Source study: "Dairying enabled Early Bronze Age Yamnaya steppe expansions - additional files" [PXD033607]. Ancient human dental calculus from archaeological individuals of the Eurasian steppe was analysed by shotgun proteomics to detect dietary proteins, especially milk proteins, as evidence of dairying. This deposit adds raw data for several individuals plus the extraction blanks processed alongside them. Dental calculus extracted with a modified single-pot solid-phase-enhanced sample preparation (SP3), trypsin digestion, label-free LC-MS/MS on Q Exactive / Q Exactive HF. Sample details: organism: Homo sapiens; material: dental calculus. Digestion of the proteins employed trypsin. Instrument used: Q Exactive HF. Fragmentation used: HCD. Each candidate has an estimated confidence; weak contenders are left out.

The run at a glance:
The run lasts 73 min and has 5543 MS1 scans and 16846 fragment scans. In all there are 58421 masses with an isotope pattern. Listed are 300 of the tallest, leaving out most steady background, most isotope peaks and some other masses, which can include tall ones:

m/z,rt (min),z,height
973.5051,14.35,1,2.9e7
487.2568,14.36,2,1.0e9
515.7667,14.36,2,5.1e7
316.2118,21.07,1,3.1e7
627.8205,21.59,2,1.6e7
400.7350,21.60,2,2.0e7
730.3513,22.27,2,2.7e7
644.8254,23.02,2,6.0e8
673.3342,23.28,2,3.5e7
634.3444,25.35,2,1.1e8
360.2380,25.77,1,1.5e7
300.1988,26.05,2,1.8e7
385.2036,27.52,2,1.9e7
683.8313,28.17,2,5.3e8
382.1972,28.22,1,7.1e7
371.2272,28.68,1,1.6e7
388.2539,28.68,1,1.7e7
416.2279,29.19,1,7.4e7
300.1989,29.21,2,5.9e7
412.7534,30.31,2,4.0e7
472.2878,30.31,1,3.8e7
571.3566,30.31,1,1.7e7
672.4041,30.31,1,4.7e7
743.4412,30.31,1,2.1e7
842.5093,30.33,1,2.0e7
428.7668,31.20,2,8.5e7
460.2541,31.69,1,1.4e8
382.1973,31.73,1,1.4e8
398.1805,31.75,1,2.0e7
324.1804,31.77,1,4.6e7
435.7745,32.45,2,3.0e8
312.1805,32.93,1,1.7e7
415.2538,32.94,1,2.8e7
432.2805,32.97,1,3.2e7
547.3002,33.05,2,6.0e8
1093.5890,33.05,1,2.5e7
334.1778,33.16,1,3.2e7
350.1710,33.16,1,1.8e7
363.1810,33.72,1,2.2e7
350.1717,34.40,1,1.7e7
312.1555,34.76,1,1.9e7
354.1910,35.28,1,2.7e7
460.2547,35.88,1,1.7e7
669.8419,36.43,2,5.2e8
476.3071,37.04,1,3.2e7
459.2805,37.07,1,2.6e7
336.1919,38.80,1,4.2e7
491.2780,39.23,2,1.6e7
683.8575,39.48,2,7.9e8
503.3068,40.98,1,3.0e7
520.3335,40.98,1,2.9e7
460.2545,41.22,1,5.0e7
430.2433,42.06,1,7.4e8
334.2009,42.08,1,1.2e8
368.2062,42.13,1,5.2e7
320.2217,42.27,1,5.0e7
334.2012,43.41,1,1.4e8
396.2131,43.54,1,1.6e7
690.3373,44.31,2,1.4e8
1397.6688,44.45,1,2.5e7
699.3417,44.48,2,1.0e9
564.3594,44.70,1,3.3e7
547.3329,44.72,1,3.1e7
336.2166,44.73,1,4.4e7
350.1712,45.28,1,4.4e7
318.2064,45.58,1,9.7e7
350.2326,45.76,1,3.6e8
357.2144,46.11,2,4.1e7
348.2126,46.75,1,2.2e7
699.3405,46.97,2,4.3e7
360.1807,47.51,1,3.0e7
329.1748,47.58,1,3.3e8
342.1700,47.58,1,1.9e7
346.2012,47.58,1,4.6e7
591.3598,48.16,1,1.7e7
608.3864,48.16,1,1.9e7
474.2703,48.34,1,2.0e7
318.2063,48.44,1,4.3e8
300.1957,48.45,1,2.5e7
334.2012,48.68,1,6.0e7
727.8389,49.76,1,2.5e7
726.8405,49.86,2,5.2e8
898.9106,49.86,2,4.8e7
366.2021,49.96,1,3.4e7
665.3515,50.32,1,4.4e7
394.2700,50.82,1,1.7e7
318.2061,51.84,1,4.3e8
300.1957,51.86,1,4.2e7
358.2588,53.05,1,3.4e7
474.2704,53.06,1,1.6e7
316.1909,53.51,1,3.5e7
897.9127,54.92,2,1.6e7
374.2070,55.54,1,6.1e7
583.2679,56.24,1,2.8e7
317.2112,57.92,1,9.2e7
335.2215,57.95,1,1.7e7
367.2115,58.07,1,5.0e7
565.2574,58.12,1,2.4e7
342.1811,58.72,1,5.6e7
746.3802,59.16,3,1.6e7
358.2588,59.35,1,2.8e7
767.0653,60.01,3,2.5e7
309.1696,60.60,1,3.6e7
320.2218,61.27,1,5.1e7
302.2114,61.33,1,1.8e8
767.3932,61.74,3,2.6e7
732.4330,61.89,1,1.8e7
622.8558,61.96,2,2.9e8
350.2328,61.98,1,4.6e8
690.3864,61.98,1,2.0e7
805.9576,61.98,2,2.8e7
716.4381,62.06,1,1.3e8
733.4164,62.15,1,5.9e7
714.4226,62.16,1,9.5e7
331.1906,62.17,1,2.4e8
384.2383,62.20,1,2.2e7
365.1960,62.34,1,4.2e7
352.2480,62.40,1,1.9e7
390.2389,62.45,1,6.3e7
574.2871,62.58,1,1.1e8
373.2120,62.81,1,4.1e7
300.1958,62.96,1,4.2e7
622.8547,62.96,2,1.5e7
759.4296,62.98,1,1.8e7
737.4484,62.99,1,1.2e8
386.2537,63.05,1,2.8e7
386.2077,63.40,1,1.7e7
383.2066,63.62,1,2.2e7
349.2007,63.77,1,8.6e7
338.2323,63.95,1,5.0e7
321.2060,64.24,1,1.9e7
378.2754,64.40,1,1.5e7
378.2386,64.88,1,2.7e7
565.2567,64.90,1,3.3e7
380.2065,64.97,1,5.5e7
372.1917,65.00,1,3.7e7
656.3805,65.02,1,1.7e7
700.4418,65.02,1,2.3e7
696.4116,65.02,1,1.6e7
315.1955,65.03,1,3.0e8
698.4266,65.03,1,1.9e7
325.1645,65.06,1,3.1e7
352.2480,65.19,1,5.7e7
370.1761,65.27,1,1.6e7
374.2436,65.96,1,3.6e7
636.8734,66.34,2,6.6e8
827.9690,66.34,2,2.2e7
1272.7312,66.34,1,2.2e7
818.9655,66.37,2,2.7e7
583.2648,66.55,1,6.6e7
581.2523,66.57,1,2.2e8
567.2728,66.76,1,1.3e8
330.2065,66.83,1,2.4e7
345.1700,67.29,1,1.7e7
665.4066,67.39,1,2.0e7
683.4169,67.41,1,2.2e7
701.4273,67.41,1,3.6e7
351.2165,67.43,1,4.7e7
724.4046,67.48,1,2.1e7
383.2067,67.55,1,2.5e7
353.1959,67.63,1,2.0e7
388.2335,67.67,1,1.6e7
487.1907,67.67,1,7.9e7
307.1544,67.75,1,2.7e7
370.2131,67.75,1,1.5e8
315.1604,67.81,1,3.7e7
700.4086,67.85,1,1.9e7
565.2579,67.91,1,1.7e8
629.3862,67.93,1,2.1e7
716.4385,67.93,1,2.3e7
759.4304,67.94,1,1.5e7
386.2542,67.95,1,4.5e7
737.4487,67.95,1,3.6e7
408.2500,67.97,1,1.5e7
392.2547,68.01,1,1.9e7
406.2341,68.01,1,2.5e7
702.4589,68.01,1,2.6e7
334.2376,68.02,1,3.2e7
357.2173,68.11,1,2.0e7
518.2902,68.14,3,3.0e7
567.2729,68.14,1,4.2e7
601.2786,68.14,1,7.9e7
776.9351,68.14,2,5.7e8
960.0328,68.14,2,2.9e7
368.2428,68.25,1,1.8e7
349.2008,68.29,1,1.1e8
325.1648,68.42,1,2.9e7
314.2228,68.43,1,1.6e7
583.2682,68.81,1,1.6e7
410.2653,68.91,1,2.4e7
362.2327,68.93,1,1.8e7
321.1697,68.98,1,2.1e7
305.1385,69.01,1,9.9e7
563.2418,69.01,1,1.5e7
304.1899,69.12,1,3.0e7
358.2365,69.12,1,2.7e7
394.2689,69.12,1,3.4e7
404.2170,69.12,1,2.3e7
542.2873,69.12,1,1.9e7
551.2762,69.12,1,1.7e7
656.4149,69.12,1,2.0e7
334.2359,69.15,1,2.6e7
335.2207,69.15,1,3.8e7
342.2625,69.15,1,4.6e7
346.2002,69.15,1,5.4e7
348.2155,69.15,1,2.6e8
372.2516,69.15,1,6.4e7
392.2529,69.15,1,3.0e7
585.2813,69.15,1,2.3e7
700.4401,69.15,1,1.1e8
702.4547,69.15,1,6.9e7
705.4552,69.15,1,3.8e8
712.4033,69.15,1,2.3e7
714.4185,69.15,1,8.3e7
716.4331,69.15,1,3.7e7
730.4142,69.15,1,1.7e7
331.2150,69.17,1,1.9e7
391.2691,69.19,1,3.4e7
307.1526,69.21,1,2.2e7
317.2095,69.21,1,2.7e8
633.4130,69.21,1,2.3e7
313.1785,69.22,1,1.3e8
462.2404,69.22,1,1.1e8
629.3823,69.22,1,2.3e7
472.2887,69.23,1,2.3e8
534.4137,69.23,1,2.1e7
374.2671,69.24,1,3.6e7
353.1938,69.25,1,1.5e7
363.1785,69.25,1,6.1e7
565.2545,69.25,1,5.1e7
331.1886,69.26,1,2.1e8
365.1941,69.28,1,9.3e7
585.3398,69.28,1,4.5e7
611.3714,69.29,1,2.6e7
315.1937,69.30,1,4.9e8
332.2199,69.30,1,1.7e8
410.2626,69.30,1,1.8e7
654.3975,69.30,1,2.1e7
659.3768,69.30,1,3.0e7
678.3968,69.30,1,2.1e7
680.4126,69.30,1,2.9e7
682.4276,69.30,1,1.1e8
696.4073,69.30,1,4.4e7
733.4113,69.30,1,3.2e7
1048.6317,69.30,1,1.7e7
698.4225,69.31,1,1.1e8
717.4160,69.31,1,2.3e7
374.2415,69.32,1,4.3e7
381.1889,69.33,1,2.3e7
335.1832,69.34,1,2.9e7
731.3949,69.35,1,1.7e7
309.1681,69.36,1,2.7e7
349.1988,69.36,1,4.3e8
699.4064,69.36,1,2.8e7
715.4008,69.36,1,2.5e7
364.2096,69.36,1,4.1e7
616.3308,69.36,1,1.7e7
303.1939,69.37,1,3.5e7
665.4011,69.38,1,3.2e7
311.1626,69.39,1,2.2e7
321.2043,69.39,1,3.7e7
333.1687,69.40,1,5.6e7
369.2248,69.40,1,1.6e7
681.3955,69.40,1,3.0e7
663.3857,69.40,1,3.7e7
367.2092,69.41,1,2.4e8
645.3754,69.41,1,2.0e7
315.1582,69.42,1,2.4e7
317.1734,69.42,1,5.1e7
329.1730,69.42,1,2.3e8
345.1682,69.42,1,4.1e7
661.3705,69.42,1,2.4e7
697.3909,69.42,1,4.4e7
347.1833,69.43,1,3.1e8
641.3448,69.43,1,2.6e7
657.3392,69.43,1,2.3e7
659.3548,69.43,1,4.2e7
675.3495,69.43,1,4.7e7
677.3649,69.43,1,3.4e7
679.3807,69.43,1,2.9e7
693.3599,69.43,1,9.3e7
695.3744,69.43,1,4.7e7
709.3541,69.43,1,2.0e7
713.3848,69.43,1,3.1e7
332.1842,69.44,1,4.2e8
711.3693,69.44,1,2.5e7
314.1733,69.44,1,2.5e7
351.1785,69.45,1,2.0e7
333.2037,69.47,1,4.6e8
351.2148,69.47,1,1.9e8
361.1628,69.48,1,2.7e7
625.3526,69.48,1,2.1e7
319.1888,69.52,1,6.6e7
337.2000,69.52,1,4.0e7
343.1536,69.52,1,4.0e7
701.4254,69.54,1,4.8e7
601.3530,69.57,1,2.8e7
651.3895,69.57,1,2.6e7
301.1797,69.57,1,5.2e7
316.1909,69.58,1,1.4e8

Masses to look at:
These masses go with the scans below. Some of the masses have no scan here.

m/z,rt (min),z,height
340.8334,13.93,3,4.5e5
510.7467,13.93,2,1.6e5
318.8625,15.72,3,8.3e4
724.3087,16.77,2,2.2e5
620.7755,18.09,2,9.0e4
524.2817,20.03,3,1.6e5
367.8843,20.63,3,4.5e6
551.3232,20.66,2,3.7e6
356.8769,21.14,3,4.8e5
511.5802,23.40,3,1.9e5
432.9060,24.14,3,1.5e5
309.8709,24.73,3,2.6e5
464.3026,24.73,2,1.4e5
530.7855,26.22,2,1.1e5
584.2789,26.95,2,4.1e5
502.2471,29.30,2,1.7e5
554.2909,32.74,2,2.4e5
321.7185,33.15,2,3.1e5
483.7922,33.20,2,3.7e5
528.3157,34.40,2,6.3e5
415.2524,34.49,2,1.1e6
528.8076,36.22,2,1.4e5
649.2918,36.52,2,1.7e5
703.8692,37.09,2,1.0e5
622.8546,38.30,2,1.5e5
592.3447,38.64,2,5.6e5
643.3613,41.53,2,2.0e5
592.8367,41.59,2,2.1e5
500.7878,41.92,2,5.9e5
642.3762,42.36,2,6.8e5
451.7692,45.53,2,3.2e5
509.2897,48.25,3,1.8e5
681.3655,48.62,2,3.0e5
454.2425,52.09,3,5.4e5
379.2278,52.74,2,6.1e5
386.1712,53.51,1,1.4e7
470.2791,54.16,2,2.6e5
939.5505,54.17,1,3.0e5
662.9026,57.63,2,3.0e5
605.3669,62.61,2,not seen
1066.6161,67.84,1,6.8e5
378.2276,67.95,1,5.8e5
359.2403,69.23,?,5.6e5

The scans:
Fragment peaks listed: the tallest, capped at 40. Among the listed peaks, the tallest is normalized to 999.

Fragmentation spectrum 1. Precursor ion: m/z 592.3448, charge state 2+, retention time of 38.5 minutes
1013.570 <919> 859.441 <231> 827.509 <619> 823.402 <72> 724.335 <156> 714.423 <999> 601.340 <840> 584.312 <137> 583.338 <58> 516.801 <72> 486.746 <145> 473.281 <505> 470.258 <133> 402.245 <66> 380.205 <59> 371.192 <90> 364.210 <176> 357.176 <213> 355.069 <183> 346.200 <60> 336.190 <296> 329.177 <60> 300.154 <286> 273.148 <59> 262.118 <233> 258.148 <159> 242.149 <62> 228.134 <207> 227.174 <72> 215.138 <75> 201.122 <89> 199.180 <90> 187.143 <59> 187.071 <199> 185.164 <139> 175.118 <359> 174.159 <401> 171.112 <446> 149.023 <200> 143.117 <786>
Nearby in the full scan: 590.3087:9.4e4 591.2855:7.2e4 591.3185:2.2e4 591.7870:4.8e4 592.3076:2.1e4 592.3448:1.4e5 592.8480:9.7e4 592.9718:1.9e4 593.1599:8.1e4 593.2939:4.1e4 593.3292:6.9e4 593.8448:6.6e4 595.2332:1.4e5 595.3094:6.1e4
ID: AVGELIQAQVR, probability 99%
Peak identities: 143.117: a2 | 171.112: b2 | 175.118: y1 | 187.071: internal-GE | 199.180: internal-LI-CO | 227.174: internal-LI | 228.134: b3 | 242.149: internal-IQ | 300.154: internal-GEL | 357.176: b4 | 402.245: y3 | 470.258: b5 | 473.281: y4 | 583.338: b6 | 584.312: y5-NH3 | 601.340: y5 | 714.423: y6 | 827.509: y7 | 1013.570: y9

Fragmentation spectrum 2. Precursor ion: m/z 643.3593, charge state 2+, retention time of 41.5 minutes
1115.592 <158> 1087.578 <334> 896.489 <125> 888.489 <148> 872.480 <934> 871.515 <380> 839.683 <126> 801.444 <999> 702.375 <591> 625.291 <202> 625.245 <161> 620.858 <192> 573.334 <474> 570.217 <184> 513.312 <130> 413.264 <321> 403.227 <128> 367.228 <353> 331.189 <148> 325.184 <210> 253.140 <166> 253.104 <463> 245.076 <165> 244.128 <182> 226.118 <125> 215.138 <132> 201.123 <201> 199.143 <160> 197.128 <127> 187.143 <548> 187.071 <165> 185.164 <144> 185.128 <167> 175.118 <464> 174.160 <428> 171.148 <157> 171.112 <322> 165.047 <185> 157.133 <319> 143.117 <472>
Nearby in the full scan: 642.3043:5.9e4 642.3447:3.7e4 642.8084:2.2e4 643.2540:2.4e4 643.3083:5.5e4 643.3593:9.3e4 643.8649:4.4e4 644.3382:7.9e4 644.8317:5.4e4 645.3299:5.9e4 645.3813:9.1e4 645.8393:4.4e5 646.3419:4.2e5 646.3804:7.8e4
ID: GIDKAVEAVVER, probability 99%
Peak identities: 143.117: a2 | 171.112: b2 | 175.118: y1 | 403.227: y3 | 573.334: y5 | 702.375: y6 | 801.444: y7 | 872.480: y8 | 1115.592: y10

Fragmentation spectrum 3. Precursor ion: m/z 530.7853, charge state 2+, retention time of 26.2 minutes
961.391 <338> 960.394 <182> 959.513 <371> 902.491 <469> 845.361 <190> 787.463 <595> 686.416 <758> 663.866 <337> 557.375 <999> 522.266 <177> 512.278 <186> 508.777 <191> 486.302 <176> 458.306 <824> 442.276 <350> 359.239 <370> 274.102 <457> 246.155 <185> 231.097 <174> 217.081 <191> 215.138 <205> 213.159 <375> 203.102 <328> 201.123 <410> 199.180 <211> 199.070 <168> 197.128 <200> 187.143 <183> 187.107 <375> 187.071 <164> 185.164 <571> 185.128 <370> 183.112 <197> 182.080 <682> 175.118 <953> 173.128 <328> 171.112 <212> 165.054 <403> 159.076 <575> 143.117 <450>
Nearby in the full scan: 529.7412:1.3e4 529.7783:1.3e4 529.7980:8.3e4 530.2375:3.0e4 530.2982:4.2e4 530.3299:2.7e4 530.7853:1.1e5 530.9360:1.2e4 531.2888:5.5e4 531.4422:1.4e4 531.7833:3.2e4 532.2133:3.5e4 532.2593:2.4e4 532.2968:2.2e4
ID: TGDTEVVLAR, probability 99%
Peak identities: 159.076: b2 | 175.118: y1 | 185.128: internal-LA | 185.164: internal-VL-CO | 199.070: internal-DT-H2O | 203.102: internal-TE-CO | 213.159: internal-VL | 217.081: internal-DT | 231.097: internal-TE | 246.155: y2 | 274.102: b3 | 359.239: y3 | 458.306: y4 | 522.266: p-NH3(2+) | 557.375: y5 | 686.416: y6 | 787.463: y7 | 902.491: y8 | 959.513: y9

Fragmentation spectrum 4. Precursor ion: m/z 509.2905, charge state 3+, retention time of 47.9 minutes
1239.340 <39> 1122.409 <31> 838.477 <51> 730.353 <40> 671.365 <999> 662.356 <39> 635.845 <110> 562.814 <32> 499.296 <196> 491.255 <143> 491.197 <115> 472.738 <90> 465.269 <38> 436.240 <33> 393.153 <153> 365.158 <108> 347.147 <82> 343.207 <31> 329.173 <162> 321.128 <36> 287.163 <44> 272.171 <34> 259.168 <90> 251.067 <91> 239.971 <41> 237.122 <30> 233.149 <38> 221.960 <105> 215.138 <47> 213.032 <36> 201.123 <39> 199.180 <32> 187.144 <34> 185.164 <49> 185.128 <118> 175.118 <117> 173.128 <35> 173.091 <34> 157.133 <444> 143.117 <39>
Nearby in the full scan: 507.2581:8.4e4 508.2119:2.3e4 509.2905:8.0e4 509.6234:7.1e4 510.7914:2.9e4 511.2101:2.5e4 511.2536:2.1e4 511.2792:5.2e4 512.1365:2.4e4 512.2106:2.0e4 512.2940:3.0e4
ID: AIAERFPELGVAPR, probability 99%
Peak identities: 157.133: a2 | 175.118: y1 | 185.128: b2 | 272.171: y2 | 343.207: y3 | 499.296: y5 | 562.814: y10-NH3(2+) | 635.845: y11(2+) | 662.356: y12-H2O(2+) | 671.365: y12(2+) | 838.477: y8

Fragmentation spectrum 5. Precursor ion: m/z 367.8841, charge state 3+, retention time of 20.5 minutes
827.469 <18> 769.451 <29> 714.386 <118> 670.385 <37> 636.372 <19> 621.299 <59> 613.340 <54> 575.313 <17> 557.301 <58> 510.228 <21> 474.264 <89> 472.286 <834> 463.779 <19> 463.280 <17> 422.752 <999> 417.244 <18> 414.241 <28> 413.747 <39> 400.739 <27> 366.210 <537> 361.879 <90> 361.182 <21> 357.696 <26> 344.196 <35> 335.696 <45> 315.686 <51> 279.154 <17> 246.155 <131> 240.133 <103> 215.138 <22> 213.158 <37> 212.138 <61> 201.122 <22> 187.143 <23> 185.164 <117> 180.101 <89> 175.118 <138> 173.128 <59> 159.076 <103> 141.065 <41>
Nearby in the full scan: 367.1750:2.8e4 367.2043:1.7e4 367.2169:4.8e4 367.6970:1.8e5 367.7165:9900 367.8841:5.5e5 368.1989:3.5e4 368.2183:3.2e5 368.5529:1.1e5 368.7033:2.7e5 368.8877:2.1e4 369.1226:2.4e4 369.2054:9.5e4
ID: GTVITGRIER, probability 99%
Peak identities: 141.065: b2-H2O | 159.076: b2 | 173.128: internal-TV-CO | 175.118: y1 | 185.164: internal-VI-CO | 187.143: internal-IT-CO | 201.122: internal-TV | 213.158: internal-VI | 215.138: internal-IT | 240.133: b3-H2O | 315.686: y5(2+) | 357.696: y6-NH3(2+) | 361.879: p-H2O(3+) | 366.210: y6(2+) | 413.747: y7-H2O(2+) | 414.241: y7-NH3(2+) | 417.244: y3 | 422.752: y7(2+) | 463.280: y8-H2O(2+) | 463.779: y8-H2O(2+) iso1 | 613.340: y5-NH3 | 714.386: y6-NH3 | 827.469: y7-NH3

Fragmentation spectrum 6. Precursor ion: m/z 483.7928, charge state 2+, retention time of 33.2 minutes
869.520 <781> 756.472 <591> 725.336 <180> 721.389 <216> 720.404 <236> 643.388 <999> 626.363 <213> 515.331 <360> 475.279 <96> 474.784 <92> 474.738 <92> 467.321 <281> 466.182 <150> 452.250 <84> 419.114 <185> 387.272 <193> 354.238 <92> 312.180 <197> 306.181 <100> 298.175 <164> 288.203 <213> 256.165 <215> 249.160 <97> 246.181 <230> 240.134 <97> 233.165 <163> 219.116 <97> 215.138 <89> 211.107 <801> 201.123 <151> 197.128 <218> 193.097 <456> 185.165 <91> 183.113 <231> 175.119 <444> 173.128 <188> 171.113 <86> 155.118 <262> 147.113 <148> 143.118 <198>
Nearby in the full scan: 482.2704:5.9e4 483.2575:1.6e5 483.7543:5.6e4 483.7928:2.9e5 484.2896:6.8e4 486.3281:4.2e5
ID: (pyro)-QVLQQLVR, probability 99%
Peak identities: 175.119: y1 | 183.113: a2 | 193.097: b2-H2O | 211.107: b2 | 306.181: b3-H2O | 387.272: y3 | 452.250: b4 | 474.784: p-H2O(2+) | 475.279: p-NH3(2+) | 515.331: y4 | 626.363: y5-NH3 | 643.388: y5 | 756.472: y6

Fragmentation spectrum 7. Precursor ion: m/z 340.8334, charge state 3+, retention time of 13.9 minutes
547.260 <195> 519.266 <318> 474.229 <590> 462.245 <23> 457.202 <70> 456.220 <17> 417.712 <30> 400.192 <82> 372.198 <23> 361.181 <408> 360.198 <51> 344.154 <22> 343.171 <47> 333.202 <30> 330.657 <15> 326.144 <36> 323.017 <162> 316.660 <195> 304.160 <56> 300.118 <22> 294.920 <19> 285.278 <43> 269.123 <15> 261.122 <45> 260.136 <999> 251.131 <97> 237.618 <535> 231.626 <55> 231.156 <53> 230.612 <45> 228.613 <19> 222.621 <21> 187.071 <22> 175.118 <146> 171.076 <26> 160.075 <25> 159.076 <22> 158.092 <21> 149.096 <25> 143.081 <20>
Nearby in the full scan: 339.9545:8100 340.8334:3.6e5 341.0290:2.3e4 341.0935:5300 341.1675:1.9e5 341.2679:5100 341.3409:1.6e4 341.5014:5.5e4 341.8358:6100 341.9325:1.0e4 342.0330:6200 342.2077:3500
ID: GERGFP(ox)GER, probability 90%
Peak identities: 143.081: internal-P(ox)G-CO | 158.092: y1-NH3 | 159.076: a2 | 171.076: internal-P(ox)G | 175.118: y1 | 187.071: b2 | 228.613: y4-H2O(2+) | 237.618: y4(2+) | 261.122: internal-FP(ox) | 300.118: internal-P(ox)GE | 304.160: y2 | 326.144: b3-NH3 | 330.657: b6(2+) | 343.171: b3 | 344.154: y3-NH3 | 361.181: y3 | 372.198: a4 | 400.192: b4 | 417.712: y7(2+) | 456.220: y4-H2O | 457.202: y4-NH3 | 474.229: y4 | 519.266: a5 | 547.260: b5

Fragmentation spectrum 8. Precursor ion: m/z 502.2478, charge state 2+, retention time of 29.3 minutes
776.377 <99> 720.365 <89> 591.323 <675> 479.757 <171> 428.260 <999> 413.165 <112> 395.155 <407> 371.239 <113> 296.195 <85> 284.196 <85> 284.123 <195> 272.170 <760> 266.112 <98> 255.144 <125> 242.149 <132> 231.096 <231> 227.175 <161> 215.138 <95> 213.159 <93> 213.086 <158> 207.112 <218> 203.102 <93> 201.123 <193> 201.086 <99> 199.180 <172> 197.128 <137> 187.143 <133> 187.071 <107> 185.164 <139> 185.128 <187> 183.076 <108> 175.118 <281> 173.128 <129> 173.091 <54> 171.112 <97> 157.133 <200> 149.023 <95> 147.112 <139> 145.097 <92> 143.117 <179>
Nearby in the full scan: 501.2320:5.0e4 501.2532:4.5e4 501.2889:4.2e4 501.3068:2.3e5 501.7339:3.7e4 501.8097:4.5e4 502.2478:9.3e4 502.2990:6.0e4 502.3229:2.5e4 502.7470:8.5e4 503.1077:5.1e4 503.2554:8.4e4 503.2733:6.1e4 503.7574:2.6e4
ID: (pyro)-QATEYGVPR, probability 99%
Peak identities: 145.097: internal-AT-CO | 173.091: internal-AT | 175.118: y1 | 183.076: b2 | 197.128: internal-VP | 203.102: internal-TE-CO | 213.086: internal-TE-H2O | 231.096: internal-TE | 255.144: y2-NH3 | 266.112: b3-H2O | 272.170: y2 | 284.123: b3 | 371.239: y3 | 395.155: b4-H2O | 413.165: b4 | 428.260: y4 | 591.323: y5 | 720.365: y6

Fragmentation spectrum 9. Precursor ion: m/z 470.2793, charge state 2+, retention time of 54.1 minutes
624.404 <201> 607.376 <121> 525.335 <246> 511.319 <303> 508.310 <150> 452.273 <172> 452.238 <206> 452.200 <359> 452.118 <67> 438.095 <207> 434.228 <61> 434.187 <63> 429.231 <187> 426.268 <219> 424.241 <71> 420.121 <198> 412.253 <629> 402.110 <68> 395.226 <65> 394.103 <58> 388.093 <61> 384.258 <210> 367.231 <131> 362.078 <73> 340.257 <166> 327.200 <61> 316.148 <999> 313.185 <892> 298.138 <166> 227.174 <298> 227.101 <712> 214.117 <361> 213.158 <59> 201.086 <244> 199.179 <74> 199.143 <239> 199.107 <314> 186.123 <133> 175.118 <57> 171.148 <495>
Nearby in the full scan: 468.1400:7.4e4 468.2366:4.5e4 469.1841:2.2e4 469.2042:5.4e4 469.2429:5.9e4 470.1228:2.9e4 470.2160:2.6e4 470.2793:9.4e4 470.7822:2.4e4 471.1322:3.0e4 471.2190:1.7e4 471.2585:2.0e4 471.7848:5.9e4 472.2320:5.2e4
ID: VVNVVLPEA, probability 99%
Peak identities: 171.148: a2 | 186.123: internal-VN-CO | 199.107: internal-PE-CO | 199.143: b2 | 201.086: y2-H2O | 213.158: internal-VL | 214.117: internal-VN | 227.101: internal-PE | 298.138: y3-H2O | 313.185: b3 | 316.148: y3 | 384.258: a4 | 395.226: b4-NH3 | 412.253: b4 | 426.268: internal-NVVL | 429.231: y4 | 511.319: b5 | 607.376: b6-NH3 | 624.404: b6

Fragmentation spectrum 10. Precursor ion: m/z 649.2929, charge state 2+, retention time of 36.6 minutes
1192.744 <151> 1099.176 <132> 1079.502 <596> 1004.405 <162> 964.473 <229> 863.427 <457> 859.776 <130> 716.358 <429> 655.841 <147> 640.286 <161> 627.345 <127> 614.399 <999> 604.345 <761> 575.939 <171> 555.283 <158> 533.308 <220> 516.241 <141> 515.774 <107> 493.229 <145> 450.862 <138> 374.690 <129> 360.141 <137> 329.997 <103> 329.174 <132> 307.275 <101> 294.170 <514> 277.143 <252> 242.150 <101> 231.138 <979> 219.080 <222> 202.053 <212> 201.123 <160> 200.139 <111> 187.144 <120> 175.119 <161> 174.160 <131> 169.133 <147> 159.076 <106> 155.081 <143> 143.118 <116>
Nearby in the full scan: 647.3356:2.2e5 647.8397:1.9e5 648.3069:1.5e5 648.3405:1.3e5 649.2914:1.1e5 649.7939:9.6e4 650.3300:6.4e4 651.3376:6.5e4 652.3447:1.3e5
ID: AM(ox)DTFSLRPDE, probability 99%
Peak identities: 155.081: b2-CH4SO | 219.080: b2 | 360.141: y3 | 516.241: y4 | 640.286: p-H2O(2+) | 716.358: y6 | 863.427: y7 | 964.473: y8 | 1079.502: y9

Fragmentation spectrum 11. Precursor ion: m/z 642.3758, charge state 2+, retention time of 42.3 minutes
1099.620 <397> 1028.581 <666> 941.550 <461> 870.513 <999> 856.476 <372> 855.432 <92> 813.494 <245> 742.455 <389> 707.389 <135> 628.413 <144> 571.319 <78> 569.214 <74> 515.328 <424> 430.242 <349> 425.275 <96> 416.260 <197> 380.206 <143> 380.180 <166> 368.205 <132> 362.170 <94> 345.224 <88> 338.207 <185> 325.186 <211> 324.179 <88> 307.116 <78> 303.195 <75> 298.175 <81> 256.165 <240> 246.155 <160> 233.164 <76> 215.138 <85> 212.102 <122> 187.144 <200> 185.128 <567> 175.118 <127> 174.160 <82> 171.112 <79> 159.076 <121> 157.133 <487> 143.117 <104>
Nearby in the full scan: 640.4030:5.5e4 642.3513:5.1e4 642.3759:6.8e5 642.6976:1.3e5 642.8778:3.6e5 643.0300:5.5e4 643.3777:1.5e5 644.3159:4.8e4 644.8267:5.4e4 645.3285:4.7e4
ID: ALASAGANIVAVAR, probability 99%
Peak identities: 143.117: internal-VA-CO | 157.133: a2 | 159.076: internal-AS | 171.112: internal-VA | 175.118: y1 | 185.128: b2 | 246.155: y2 | 256.165: b3 | 325.186: b4-H2O | 345.224: y3 | 416.260: y4 | 515.328: y5 | 628.413: y6 | 742.455: y7 | 813.494: y8 | 870.513: y9 | 941.550: y10 | 1028.581: y11 | 1099.620: y12

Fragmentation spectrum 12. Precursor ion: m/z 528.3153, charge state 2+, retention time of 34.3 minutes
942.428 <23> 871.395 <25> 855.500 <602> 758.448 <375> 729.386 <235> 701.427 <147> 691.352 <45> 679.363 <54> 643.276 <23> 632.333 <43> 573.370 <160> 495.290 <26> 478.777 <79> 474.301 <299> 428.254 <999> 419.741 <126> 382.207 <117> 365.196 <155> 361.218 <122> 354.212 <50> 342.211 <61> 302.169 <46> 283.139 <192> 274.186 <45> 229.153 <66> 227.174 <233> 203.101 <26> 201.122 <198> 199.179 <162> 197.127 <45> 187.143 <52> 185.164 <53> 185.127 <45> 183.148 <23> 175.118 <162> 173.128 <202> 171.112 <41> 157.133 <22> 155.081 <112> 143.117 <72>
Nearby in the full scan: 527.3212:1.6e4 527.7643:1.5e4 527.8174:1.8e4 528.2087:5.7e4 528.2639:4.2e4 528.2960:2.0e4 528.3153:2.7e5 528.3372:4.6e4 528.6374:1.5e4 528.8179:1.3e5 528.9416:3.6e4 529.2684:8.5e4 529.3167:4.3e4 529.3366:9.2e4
ID: VTPGQVISVR, probability 99%
Peak identities: 155.081: internal-PG | 173.128: a2 | 175.118: y1 | 201.122: b2 | 274.186: y2 | 283.139: internal-PGQ | 342.211: y6-H2O(2+) | 361.218: y3 | 382.207: internal-PGQV | 419.741: y8-NH3(2+) | 428.254: y8(2+) | 474.301: y4 | 478.777: y9(2+) | 495.290: internal-PGQVI | 573.370: y5 | 701.427: y6 | 758.448: y7 | 855.500: y8

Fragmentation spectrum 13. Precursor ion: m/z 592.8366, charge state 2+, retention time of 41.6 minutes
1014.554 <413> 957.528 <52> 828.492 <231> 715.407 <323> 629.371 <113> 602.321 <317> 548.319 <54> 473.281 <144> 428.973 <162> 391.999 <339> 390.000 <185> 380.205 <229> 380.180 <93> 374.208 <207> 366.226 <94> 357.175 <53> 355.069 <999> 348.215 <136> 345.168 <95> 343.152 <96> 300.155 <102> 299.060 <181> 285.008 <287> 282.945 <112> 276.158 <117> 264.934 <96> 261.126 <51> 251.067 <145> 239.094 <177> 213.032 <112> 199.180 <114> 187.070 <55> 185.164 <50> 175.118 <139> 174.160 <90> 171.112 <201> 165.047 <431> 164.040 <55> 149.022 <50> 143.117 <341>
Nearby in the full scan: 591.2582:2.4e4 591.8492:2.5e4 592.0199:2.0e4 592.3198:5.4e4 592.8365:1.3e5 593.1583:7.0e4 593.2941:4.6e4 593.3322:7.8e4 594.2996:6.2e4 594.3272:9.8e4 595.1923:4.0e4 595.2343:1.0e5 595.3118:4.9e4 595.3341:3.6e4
Compared with scan 1, this peptide measures about 0.98 Da heavier. Recurring here: that scan's b2, b4, y1 and y4. Shifted by that mass: scan 1's y5 to 602.321, y6 to 715.407, y7 to 828.492, y9 to 1014.554.
ID: AVGELIQ(deam)AQVR, probability 98%
Peak identities: 143.117: a2 | 171.112: b2 | 175.118: y1 | 300.155: internal-GEL | 357.175: b4 | 473.281: y4 | 602.321: y5 | 715.407: y6 | 828.492: y7 | 957.528: y8 | 1014.554: y9

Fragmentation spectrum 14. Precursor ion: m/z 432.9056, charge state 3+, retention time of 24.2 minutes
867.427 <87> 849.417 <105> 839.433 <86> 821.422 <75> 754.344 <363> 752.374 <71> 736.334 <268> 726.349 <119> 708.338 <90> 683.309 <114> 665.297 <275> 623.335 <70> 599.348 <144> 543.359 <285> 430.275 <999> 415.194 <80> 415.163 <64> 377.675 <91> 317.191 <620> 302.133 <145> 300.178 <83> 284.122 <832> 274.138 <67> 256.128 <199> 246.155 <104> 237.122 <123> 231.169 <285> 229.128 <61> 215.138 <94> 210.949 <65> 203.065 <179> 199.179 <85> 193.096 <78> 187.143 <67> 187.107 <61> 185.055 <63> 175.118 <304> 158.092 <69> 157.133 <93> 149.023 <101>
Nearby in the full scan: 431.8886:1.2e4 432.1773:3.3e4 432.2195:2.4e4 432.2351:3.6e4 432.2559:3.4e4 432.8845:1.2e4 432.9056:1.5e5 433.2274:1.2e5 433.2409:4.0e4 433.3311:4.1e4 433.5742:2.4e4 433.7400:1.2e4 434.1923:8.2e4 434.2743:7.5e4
ID: EGRPGEGAILAAR, probability 99%
Peak identities: 158.092: y1-NH3 | 175.118: y1 | 229.128: y2-NH3 | 246.155: y2 | 284.122: internal-PGE | 317.191: y3 | 377.675: b8(2+) | 430.275: y4 | 543.359: y5 | 665.297: b7-H2O | 683.309: b7 | 726.349: a8 | 736.334: b8-H2O | 754.344: b8 | 839.433: a9 | 849.417: b9-H2O | 867.427: b9

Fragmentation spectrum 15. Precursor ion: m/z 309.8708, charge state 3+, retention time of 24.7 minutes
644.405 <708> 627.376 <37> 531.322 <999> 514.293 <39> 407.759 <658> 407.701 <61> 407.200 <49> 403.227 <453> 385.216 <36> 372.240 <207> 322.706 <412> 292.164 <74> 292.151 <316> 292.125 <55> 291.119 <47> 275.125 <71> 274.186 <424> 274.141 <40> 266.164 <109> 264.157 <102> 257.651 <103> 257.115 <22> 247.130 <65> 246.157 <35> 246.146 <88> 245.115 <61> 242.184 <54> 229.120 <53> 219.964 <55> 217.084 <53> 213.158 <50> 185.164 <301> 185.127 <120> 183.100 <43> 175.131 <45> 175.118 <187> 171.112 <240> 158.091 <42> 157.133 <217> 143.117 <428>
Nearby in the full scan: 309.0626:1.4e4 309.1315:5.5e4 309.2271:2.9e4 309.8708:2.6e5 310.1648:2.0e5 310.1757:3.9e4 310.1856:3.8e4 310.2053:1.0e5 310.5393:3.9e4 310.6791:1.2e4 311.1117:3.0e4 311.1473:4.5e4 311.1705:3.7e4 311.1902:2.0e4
ID: IAVIKEVR, probability 99%
Peak identities: 143.117: internal-AV-CO | 157.133: a2 | 158.091: y1-NH3 | 171.112: internal-AV | 175.118: y1 | 185.127: b2 | 185.164: internal-VI-CO | 213.158: internal-VI | 242.184: internal-IK | 257.651: y4-NH3(2+) | 266.164: y4(2+) | 274.186: y2 | 322.706: y5(2+) | 372.240: y6(2+) | 385.216: y3-H2O | 403.227: y3 | 407.759: y7(2+) | 514.293: y4-NH3 | 531.322: y4 | 627.376: y5-NH3 | 644.405: y5

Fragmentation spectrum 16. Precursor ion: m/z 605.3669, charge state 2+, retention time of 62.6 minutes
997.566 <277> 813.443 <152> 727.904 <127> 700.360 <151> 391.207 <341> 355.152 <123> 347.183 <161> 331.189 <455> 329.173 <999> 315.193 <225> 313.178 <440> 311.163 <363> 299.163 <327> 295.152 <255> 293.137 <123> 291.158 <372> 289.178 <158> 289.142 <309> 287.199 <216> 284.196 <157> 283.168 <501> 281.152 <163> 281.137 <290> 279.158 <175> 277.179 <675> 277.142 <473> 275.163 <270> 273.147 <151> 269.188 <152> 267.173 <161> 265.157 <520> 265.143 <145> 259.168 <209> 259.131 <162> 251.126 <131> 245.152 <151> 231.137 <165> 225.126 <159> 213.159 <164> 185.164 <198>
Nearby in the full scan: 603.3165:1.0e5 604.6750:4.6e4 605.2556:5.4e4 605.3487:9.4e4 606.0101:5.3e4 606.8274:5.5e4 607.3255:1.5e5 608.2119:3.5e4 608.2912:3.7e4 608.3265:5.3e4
ID: IVALLADQ(deam)LPR, probability 45%; alternatively other, probability 55%
Peak identities: 185.164: a2 | 213.159: b2 | 284.196: b3 | 700.360: y6 | 813.443: y7 | 997.566: y9

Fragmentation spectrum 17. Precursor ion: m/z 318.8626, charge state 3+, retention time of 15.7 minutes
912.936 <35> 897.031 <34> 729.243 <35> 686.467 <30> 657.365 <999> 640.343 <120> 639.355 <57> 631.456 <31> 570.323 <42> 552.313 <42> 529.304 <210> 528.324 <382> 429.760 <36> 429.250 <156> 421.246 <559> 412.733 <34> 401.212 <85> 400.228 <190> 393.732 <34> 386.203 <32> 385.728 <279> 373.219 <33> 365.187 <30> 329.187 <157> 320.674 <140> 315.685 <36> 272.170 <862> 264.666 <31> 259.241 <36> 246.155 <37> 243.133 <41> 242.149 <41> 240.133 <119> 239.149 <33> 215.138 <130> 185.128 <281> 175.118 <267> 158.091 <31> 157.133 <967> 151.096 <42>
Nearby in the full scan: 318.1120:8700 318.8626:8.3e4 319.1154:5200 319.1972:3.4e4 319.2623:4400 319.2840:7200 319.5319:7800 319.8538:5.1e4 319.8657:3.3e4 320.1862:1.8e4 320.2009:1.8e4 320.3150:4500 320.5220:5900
ID: LAIQ(deam)KQPR, probability 85%; alternatively LAIQKQ(deam)PR, probability 10%
These differ only in where the modification sits.
Peak identities, assuming the first: 157.133: a2 | 158.091: y1-NH3 | 175.118: y1 | 185.128: b2 | 215.138: internal-IQ(deam)-CO | 243.133: internal-IQ(deam) | 264.666: y4(2+) | 272.170: y2 | 320.674: y5-NH3(2+) | 329.187: y5(2+) | 385.728: y6(2+) | 386.203: internal-Q(deam)KQ | 400.228: y3 | 412.733: y7-NH3(2+) | 421.246: y7(2+) | 528.324: y4 | 640.343: y5-NH3 | 657.365: y5

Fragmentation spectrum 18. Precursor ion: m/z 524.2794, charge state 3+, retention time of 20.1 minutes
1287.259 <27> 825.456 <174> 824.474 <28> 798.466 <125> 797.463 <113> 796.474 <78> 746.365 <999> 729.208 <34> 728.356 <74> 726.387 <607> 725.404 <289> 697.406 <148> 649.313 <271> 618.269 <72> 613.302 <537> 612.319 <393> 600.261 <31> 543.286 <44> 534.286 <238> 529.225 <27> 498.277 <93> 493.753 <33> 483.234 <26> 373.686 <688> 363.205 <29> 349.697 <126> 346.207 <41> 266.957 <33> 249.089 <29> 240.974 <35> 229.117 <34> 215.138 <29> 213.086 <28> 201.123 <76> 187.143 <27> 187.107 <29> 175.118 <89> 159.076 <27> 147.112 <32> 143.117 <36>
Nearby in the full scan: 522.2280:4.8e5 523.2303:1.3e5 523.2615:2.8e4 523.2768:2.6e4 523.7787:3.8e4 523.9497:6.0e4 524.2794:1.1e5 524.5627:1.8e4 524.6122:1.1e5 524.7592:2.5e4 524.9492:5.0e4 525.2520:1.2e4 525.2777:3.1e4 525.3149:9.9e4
ID: ARAGAAN(deam)IVPN(deam)STGAAK, probability 95%
Peak identities: 147.112: y1 | 159.076: internal-TG | 201.123: y2-NH3 | 213.086: internal-PN(deam) | 229.117: internal-N(deam)I | 346.207: y4 | 373.686: y8(2+) | 498.277: b6 | 529.225: internal-PN(deam)STGA | 534.286: y6 | 613.302: b7 | 649.313: y7 | 726.387: b8 | 728.356: y8-H2O | 746.365: y8 | 797.463: a9 | 825.456: b9

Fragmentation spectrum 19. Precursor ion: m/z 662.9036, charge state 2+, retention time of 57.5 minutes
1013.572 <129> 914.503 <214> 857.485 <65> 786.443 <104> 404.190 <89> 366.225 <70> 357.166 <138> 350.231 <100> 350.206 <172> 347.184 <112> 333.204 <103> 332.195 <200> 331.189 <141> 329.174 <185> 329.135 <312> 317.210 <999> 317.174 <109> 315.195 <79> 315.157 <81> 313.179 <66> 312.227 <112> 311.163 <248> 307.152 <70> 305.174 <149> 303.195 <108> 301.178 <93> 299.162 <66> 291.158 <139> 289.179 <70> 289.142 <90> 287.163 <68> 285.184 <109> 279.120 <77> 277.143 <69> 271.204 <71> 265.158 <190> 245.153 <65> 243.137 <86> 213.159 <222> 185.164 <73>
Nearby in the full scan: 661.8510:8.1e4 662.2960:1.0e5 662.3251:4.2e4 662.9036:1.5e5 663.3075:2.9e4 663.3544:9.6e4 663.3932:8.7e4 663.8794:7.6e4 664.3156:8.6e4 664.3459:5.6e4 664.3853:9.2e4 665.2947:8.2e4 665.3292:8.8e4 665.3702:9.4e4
ID: VLVVGAGAIGEAIR, probability 90%
Peak identities: 185.164: a2 | 213.159: b2 | 312.227: b3 | 786.443: y8 | 857.485: y9 | 914.503: y10 | 1013.572: y11

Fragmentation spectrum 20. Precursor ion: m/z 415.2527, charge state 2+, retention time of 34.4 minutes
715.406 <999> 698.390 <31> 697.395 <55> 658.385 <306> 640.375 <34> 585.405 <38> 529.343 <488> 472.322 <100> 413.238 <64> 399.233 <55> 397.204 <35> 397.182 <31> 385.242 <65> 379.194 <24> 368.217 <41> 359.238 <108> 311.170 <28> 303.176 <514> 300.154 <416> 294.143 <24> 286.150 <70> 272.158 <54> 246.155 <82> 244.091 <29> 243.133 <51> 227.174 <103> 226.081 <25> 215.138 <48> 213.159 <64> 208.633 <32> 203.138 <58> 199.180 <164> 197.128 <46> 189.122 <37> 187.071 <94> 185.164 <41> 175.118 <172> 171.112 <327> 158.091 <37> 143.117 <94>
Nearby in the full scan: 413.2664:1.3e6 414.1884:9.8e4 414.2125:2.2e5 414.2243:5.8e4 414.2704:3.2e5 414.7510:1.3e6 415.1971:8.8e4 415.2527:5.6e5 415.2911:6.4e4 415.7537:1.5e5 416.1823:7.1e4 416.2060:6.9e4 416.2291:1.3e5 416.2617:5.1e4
ID: LGELLGAR at M+1, probability 99%
Peak identities: 143.117: a2 | 158.091: y1-NH3 | 171.112: b2 | 175.118: y1 | 187.071: internal-GE | 199.180: internal-LL-CO | 208.633: y4(2+) | 215.138: internal-EL-CO | 227.174: internal-LL | 243.133: internal-EL | 246.155: y2 | 272.158: a3 | 286.150: y3-NH3 | 300.154: b3 | 303.176: y3 | 385.242: a4 | 399.233: y4-NH3 | 413.238: b4 | 529.343: y5 | 640.375: y6-H2O | 658.385: y6 | 697.395: y7-H2O | 715.406: y7

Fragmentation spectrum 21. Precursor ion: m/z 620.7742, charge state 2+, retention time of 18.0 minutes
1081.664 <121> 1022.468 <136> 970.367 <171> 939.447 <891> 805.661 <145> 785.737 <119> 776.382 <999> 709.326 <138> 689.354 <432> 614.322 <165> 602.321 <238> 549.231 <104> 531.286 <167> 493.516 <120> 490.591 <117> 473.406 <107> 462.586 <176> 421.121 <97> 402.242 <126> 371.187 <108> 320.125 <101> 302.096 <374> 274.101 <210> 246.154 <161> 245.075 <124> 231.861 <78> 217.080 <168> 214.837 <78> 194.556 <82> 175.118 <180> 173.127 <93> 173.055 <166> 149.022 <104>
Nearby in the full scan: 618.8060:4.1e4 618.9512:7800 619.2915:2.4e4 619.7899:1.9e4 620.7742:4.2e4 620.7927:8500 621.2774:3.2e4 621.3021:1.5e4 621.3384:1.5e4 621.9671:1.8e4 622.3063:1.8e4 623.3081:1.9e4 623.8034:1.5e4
ID: GDEYSSAEGVAR, probability 99%
Peak identities: 173.055: b2 | 175.118: y1 | 217.080: internal-DE-CO | 245.075: internal-DE | 246.154: y2 | 274.101: a3 | 302.096: b3 | 402.242: y4 | 531.286: y5 | 602.321: y6 | 689.354: y7 | 776.382: y8 | 939.447: y9

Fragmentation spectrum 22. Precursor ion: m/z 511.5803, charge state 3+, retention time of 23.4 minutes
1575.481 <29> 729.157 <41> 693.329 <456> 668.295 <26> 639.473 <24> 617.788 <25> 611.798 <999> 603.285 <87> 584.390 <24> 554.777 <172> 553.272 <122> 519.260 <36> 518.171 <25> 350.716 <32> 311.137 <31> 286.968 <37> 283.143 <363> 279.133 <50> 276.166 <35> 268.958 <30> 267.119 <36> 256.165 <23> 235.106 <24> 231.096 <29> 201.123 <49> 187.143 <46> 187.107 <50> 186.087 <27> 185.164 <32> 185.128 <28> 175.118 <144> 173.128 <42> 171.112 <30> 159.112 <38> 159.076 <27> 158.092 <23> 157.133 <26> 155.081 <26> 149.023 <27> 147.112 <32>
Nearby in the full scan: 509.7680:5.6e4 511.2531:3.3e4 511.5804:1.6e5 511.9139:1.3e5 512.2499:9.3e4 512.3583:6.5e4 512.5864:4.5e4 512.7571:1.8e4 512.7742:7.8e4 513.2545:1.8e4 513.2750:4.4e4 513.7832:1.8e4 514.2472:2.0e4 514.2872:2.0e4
ID: FYNANVRDYNTR, probability 99%
Peak identities: 158.092: y1-NH3 | 175.118: y1 | 186.087: internal-NA | 276.166: y2 | 283.143: a2 | 311.137: b2 | 519.260: y8(2+) | 553.272: y4 | 554.777: y9(2+) | 603.285: y10-NH3(2+) | 611.798: y10(2+) | 668.295: y5 | 693.329: y11(2+)

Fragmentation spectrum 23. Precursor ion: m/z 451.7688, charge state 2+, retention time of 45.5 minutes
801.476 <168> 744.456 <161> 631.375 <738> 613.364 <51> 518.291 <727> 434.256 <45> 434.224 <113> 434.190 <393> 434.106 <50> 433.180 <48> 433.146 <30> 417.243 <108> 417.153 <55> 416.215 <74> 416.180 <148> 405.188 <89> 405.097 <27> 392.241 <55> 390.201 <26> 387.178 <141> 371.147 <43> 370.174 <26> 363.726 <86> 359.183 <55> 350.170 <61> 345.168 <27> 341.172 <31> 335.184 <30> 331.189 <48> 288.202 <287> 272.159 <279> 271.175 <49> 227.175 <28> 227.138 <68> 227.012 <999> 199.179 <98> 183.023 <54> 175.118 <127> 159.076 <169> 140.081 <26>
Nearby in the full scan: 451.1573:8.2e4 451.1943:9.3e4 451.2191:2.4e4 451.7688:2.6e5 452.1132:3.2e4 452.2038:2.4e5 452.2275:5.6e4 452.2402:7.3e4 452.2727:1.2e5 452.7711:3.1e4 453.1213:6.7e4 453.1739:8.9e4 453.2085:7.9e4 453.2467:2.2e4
ID: TGLLTELR, probability 50%; alternatively TGILTEIR, probability 50%
Leucine and isoleucine cannot be told apart here.
Peak identities, assuming the first: 159.076: b2 | 175.118: y1 | 199.179: internal-LL-CO | 227.175: internal-LL | 271.175: y2-NH3 | 272.159: b3 | 288.202: y2 | 363.726: y6-H2O(2+) | 392.241: y7-H2O(2+) | 417.243: y3 | 518.291: y4 | 613.364: y5-H2O | 631.375: y5 | 744.456: y6 | 801.476: y7

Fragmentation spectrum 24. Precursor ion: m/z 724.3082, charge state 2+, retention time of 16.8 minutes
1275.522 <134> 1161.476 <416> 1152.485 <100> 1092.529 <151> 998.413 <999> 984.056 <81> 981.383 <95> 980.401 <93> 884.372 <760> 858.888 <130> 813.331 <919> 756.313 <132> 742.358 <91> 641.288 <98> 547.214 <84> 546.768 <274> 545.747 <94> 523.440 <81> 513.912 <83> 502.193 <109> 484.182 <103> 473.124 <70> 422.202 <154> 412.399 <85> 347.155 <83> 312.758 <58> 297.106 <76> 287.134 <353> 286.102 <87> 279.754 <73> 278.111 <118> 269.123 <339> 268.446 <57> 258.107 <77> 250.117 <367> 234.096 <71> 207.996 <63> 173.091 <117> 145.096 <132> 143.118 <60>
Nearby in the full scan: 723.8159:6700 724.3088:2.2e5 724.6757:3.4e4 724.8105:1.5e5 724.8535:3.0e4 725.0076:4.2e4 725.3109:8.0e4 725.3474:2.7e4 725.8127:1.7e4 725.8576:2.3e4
ID: ATNYNAGDRSTDY, probability 99%
Peak identities: 145.096: a2 | 173.091: b2 | 250.117: internal-NY-CO | 269.123: b3-H2O | 278.111: internal-NY | 287.134: b3 | 297.106: y2 | 547.214: b5-NH3 | 641.288: y5 | 756.313: y6 | 813.331: y7 | 884.372: y8 | 980.401: y9-H2O | 981.383: y9-NH3 | 998.413: y9 | 1161.476: y10 | 1275.522: y11

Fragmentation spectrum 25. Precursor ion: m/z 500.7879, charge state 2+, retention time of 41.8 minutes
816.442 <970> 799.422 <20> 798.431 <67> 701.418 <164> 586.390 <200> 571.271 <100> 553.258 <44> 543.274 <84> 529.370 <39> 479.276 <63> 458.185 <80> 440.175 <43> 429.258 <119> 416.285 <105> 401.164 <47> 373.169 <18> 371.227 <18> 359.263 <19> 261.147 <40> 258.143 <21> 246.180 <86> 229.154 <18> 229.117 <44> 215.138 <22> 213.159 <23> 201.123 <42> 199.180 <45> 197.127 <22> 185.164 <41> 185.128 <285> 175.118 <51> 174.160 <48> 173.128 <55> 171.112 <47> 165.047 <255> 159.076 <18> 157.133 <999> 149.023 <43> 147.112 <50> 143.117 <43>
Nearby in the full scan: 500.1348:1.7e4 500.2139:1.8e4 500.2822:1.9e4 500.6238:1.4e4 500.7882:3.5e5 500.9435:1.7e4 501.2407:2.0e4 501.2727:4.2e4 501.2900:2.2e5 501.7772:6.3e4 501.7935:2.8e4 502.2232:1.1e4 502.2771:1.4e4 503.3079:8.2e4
ID: ALN(deam)DGLGIVK, probability 99%
Peak identities: 143.117: internal-GL-CO | 147.112: y1 | 157.133: a2 | 171.112: internal-GL | 185.128: b2 | 185.164: internal-IV-CO | 201.123: internal-LN(deam)-CO | 213.159: internal-IV | 229.117: internal-LN(deam) | 229.154: y2-NH3 | 246.180: y2 | 359.263: y3 | 401.164: internal-LN(deam)DG | 416.285: y4 | 529.370: y5 | 586.390: y6 | 701.418: y7 | 798.431: y8-H2O | 799.422: y8-NH3 | 816.442: y8

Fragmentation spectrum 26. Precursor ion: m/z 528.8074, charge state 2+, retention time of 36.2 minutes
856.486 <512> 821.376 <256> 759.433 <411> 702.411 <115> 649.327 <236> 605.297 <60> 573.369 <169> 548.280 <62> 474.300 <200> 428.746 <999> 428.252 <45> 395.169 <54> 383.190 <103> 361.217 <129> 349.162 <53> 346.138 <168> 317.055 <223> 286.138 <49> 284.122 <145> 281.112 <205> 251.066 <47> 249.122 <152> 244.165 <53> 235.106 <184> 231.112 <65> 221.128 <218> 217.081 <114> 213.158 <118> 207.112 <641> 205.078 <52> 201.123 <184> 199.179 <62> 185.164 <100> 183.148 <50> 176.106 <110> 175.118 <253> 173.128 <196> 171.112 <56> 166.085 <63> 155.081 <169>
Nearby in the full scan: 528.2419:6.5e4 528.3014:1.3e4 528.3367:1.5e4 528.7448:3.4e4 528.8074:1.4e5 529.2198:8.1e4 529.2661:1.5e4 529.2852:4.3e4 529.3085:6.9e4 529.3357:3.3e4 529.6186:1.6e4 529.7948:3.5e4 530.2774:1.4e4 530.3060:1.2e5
Relative to scan 12, this peptide measures about 0.98 Da heavier. Recurring here: that scan's b2, y1, y3, y4 and y5. Shifted by that mass, divided by the ion's charge: scan 12's y6 to 702.411, y7 to 759.433, y8 to 856.486, y8(2+) to 428.746.
ID: VTPGQ(deam)VISVR, probability 99%
Peak identities: 155.081: internal-PG | 173.128: a2 | 175.118: y1 | 185.164: internal-VI-CO | 201.123: b2 | 213.158: internal-VI | 284.122: internal-PGQ(deam) | 286.138: internal-GQ(deam)V | 361.217: y3 | 383.190: internal-PGQ(deam)V | 428.746: y8(2+) | 474.300: y4 | 573.369: y5 | 702.411: y6 | 759.433: y7 | 856.486: y8

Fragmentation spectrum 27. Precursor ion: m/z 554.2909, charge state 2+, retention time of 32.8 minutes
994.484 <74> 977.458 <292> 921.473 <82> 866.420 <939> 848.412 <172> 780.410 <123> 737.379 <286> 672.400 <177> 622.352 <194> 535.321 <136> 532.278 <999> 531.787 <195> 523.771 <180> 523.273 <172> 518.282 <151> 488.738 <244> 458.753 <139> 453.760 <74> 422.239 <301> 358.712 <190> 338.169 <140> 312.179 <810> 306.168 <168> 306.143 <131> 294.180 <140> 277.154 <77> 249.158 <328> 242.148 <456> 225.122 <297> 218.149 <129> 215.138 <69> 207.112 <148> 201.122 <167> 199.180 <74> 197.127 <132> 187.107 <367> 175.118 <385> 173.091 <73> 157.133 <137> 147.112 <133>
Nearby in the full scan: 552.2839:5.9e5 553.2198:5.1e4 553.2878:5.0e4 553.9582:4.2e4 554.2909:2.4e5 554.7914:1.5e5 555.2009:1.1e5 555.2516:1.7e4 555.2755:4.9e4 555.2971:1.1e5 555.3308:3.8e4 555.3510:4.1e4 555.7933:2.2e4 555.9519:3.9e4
ID: LQQ(deam)DSIGFAK, probability 99%
Peak identities: 147.112: y1 | 201.122: y2-NH3 | 218.149: y2 | 225.122: b2-NH3 | 242.148: b2 | 422.239: y4 | 488.738: y9-H2O(2+) | 535.321: y5 | 622.352: y6 | 737.379: y7 | 848.412: y8-H2O | 866.420: y8 | 977.458: y9-NH3 | 994.484: y9

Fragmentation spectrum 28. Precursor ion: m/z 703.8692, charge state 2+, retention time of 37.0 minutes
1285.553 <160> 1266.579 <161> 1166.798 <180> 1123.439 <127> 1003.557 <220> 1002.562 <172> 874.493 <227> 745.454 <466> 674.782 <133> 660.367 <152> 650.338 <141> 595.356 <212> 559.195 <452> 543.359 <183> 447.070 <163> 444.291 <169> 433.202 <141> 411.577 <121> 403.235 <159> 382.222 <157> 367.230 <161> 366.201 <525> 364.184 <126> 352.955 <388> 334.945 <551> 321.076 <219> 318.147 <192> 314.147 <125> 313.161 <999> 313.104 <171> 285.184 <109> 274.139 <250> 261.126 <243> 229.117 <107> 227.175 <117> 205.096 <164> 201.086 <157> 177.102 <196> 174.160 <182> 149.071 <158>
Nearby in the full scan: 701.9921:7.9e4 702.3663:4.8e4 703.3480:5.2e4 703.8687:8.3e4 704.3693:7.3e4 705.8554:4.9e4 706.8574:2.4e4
ID: GFAEQETTVGIVR, probability 99%
Peak identities: 177.102: a2 | 205.096: b2 | 444.291: y4 | 543.359: y5 | 745.454: y7 | 874.493: y8 | 1002.562: y9

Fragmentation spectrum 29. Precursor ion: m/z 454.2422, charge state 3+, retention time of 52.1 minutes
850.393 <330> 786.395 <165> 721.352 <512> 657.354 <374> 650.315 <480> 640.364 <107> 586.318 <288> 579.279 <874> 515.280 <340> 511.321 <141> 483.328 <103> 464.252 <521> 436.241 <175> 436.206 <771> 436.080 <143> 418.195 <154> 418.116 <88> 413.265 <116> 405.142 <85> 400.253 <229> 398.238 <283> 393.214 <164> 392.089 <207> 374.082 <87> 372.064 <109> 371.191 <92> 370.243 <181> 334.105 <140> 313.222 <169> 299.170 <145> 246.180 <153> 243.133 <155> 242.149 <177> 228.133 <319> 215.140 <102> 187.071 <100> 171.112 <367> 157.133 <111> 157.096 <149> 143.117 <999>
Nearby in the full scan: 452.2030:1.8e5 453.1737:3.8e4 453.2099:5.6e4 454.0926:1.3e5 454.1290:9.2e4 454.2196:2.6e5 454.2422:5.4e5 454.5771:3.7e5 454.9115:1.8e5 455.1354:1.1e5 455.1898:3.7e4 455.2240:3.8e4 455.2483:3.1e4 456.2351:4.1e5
ID: VAQVIELM(ox)QEGK, probability 65%; alternatively other, probability 35%
Peak identities: 143.117: a2 | 171.112: b2 | 299.170: b3 | 370.243: a4 | 398.238: b4 | 405.142: internal-M(ox)QE | 483.328: a5 | 511.321: b5 | 640.364: b6 | 657.354: y6-CH4SO | 721.352: y6 | 786.395: y7-CH4SO | 850.393: y7

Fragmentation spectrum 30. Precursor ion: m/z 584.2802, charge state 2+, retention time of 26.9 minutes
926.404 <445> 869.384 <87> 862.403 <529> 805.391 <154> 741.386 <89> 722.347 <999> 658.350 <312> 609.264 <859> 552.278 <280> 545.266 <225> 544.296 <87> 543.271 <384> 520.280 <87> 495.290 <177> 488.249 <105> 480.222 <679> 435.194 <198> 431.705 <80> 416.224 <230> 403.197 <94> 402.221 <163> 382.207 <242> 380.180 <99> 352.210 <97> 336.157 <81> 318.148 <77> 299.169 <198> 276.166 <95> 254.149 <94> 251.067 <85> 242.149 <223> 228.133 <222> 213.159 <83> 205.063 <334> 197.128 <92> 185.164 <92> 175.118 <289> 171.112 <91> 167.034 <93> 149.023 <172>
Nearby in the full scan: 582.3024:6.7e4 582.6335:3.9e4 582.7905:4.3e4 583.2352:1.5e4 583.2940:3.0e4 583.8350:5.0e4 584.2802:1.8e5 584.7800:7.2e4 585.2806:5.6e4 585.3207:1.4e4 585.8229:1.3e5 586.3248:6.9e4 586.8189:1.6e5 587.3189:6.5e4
ID: AGLGM(ox)LEGM(ox)TR, probability 99%
Peak identities: 171.112: internal-GL | 175.118: y1 | 205.063: internal-GM(ox) | 228.133: internal-GLG | 242.149: b3 | 276.166: y2 | 299.169: b4 | 318.148: internal-LGM(ox) | 382.207: b5-CH4SO | 403.197: y7-CH4SO(2+) | 416.224: y4-CH4SO | 435.194: y7(2+) | 480.222: y4 | 495.290: b6-CH4SO | 545.266: y5-CH4SO | 552.278: p-CH4SO(2+) | 609.264: y5 | 658.350: y6-CH4SO | 722.347: y6 | 862.403: y8-CH4SO | 869.384: y7 | 926.404: y8

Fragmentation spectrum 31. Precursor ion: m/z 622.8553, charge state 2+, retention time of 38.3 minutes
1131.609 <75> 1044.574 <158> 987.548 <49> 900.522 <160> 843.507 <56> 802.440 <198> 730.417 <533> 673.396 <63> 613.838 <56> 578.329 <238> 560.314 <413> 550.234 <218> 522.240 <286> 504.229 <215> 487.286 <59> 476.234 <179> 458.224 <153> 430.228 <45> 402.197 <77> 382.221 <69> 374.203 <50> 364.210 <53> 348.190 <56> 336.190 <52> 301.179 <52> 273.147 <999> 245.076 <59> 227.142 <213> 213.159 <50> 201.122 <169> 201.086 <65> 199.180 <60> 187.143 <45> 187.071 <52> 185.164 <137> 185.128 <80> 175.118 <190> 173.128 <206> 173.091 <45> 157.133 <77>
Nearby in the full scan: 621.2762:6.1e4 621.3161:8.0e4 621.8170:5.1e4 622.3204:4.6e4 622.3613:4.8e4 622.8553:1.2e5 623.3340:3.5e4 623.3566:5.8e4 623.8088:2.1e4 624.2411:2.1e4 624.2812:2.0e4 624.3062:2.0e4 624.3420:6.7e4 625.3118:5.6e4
ID: LSGSGIGIGIQSR, probability 99%
Peak identities: 173.128: a2 | 175.118: y1 | 201.122: b2 | 374.203: a5 | 402.197: b5 | 560.314: y5 | 613.838: p-H2O(2+) | 673.396: y6 | 730.417: y7 | 843.507: y8 | 900.522: y9 | 987.548: y10 | 1044.574: y11 | 1131.609: y12

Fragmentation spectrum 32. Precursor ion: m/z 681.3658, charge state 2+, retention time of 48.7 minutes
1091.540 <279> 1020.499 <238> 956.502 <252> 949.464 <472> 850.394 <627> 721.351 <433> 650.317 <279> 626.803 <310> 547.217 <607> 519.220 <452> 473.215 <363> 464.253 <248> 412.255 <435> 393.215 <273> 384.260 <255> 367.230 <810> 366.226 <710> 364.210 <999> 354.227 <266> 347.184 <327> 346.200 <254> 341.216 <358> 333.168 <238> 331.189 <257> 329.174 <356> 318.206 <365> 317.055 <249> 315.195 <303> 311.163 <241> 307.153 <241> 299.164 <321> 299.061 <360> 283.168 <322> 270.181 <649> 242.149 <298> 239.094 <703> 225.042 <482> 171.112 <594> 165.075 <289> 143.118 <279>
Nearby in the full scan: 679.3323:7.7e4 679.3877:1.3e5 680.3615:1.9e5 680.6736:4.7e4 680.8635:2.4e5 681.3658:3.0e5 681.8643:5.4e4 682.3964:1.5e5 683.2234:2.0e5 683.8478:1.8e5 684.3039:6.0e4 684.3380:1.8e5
ID: VAVQIELM(ox)QEGK at M+1, probability 25%; alternatively VAQVIELM(ox)QEGK at M+1, probability 10%; alternatively VAQIVELM(ox)QEGK at M+1, probability 5%; alternatively other, probability 60%
The order of two neighbouring residues is in doubt.
Peak identities, assuming the first: 143.118: a2 | 171.112: b2 | 270.181: b3 | 721.351: y6 | 850.394: y7 | 1091.540: y9

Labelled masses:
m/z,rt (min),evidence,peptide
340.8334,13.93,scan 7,GERGFP(ox)GER
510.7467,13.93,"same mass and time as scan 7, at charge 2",GERGFP(ox)GER
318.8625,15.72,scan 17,LAIQ(deam)KQPR (site uncertain)
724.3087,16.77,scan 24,ATNYNAGDRSTDY
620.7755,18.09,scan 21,GDEYSSAEGVAR
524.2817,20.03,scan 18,ARAGAAN(deam)IVPN(deam)STGAAK
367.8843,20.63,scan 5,GTVITGRIER
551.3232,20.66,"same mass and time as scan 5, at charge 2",GTVITGRIER
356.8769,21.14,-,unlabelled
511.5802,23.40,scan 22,FYNANVRDYNTR
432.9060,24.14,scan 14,EGRPGEGAILAAR
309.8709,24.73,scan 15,IAVIKEVR
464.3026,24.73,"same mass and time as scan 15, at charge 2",IAVIKEVR
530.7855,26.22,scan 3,TGDTEVVLAR
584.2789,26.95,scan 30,AGLGM(ox)LEGM(ox)TR
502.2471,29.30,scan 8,(pyro)-QATEYGVPR
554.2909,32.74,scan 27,LQQ(deam)DSIGFAK
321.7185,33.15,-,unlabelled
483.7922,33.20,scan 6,(pyro)-QVLQQLVR
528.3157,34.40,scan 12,VTPGQVISVR
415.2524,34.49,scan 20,LGELLGAR at M+1
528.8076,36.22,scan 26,VTPGQ(deam)VISVR
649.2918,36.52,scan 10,AM(ox)DTFSLRPDE
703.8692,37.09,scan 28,GFAEQETTVGIVR
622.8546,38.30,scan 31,LSGSGIGIGIQSR
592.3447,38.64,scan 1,AVGELIQAQVR
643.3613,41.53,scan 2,GIDKAVEAVVER
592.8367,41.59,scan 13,AVGELIQ(deam)AQVR
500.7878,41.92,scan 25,ALN(deam)DGLGIVK
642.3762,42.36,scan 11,ALASAGANIVAVAR
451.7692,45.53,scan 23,TGLLTELR (I or L uncertain)
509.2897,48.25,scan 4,AIAERFPELGVAPR
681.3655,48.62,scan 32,VAVQIELM(ox)QEGK at M+1 (only a guess)
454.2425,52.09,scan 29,VAQVIELM(ox)QEGK (uncertain)
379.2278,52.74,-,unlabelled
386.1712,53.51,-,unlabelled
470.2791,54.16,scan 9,VVNVVLPEA
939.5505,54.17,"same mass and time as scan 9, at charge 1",VVNVVLPEA
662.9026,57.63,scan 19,VLVVGAGAIGEAIR
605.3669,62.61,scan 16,IVALLADQ(deam)LPR (only a guess)
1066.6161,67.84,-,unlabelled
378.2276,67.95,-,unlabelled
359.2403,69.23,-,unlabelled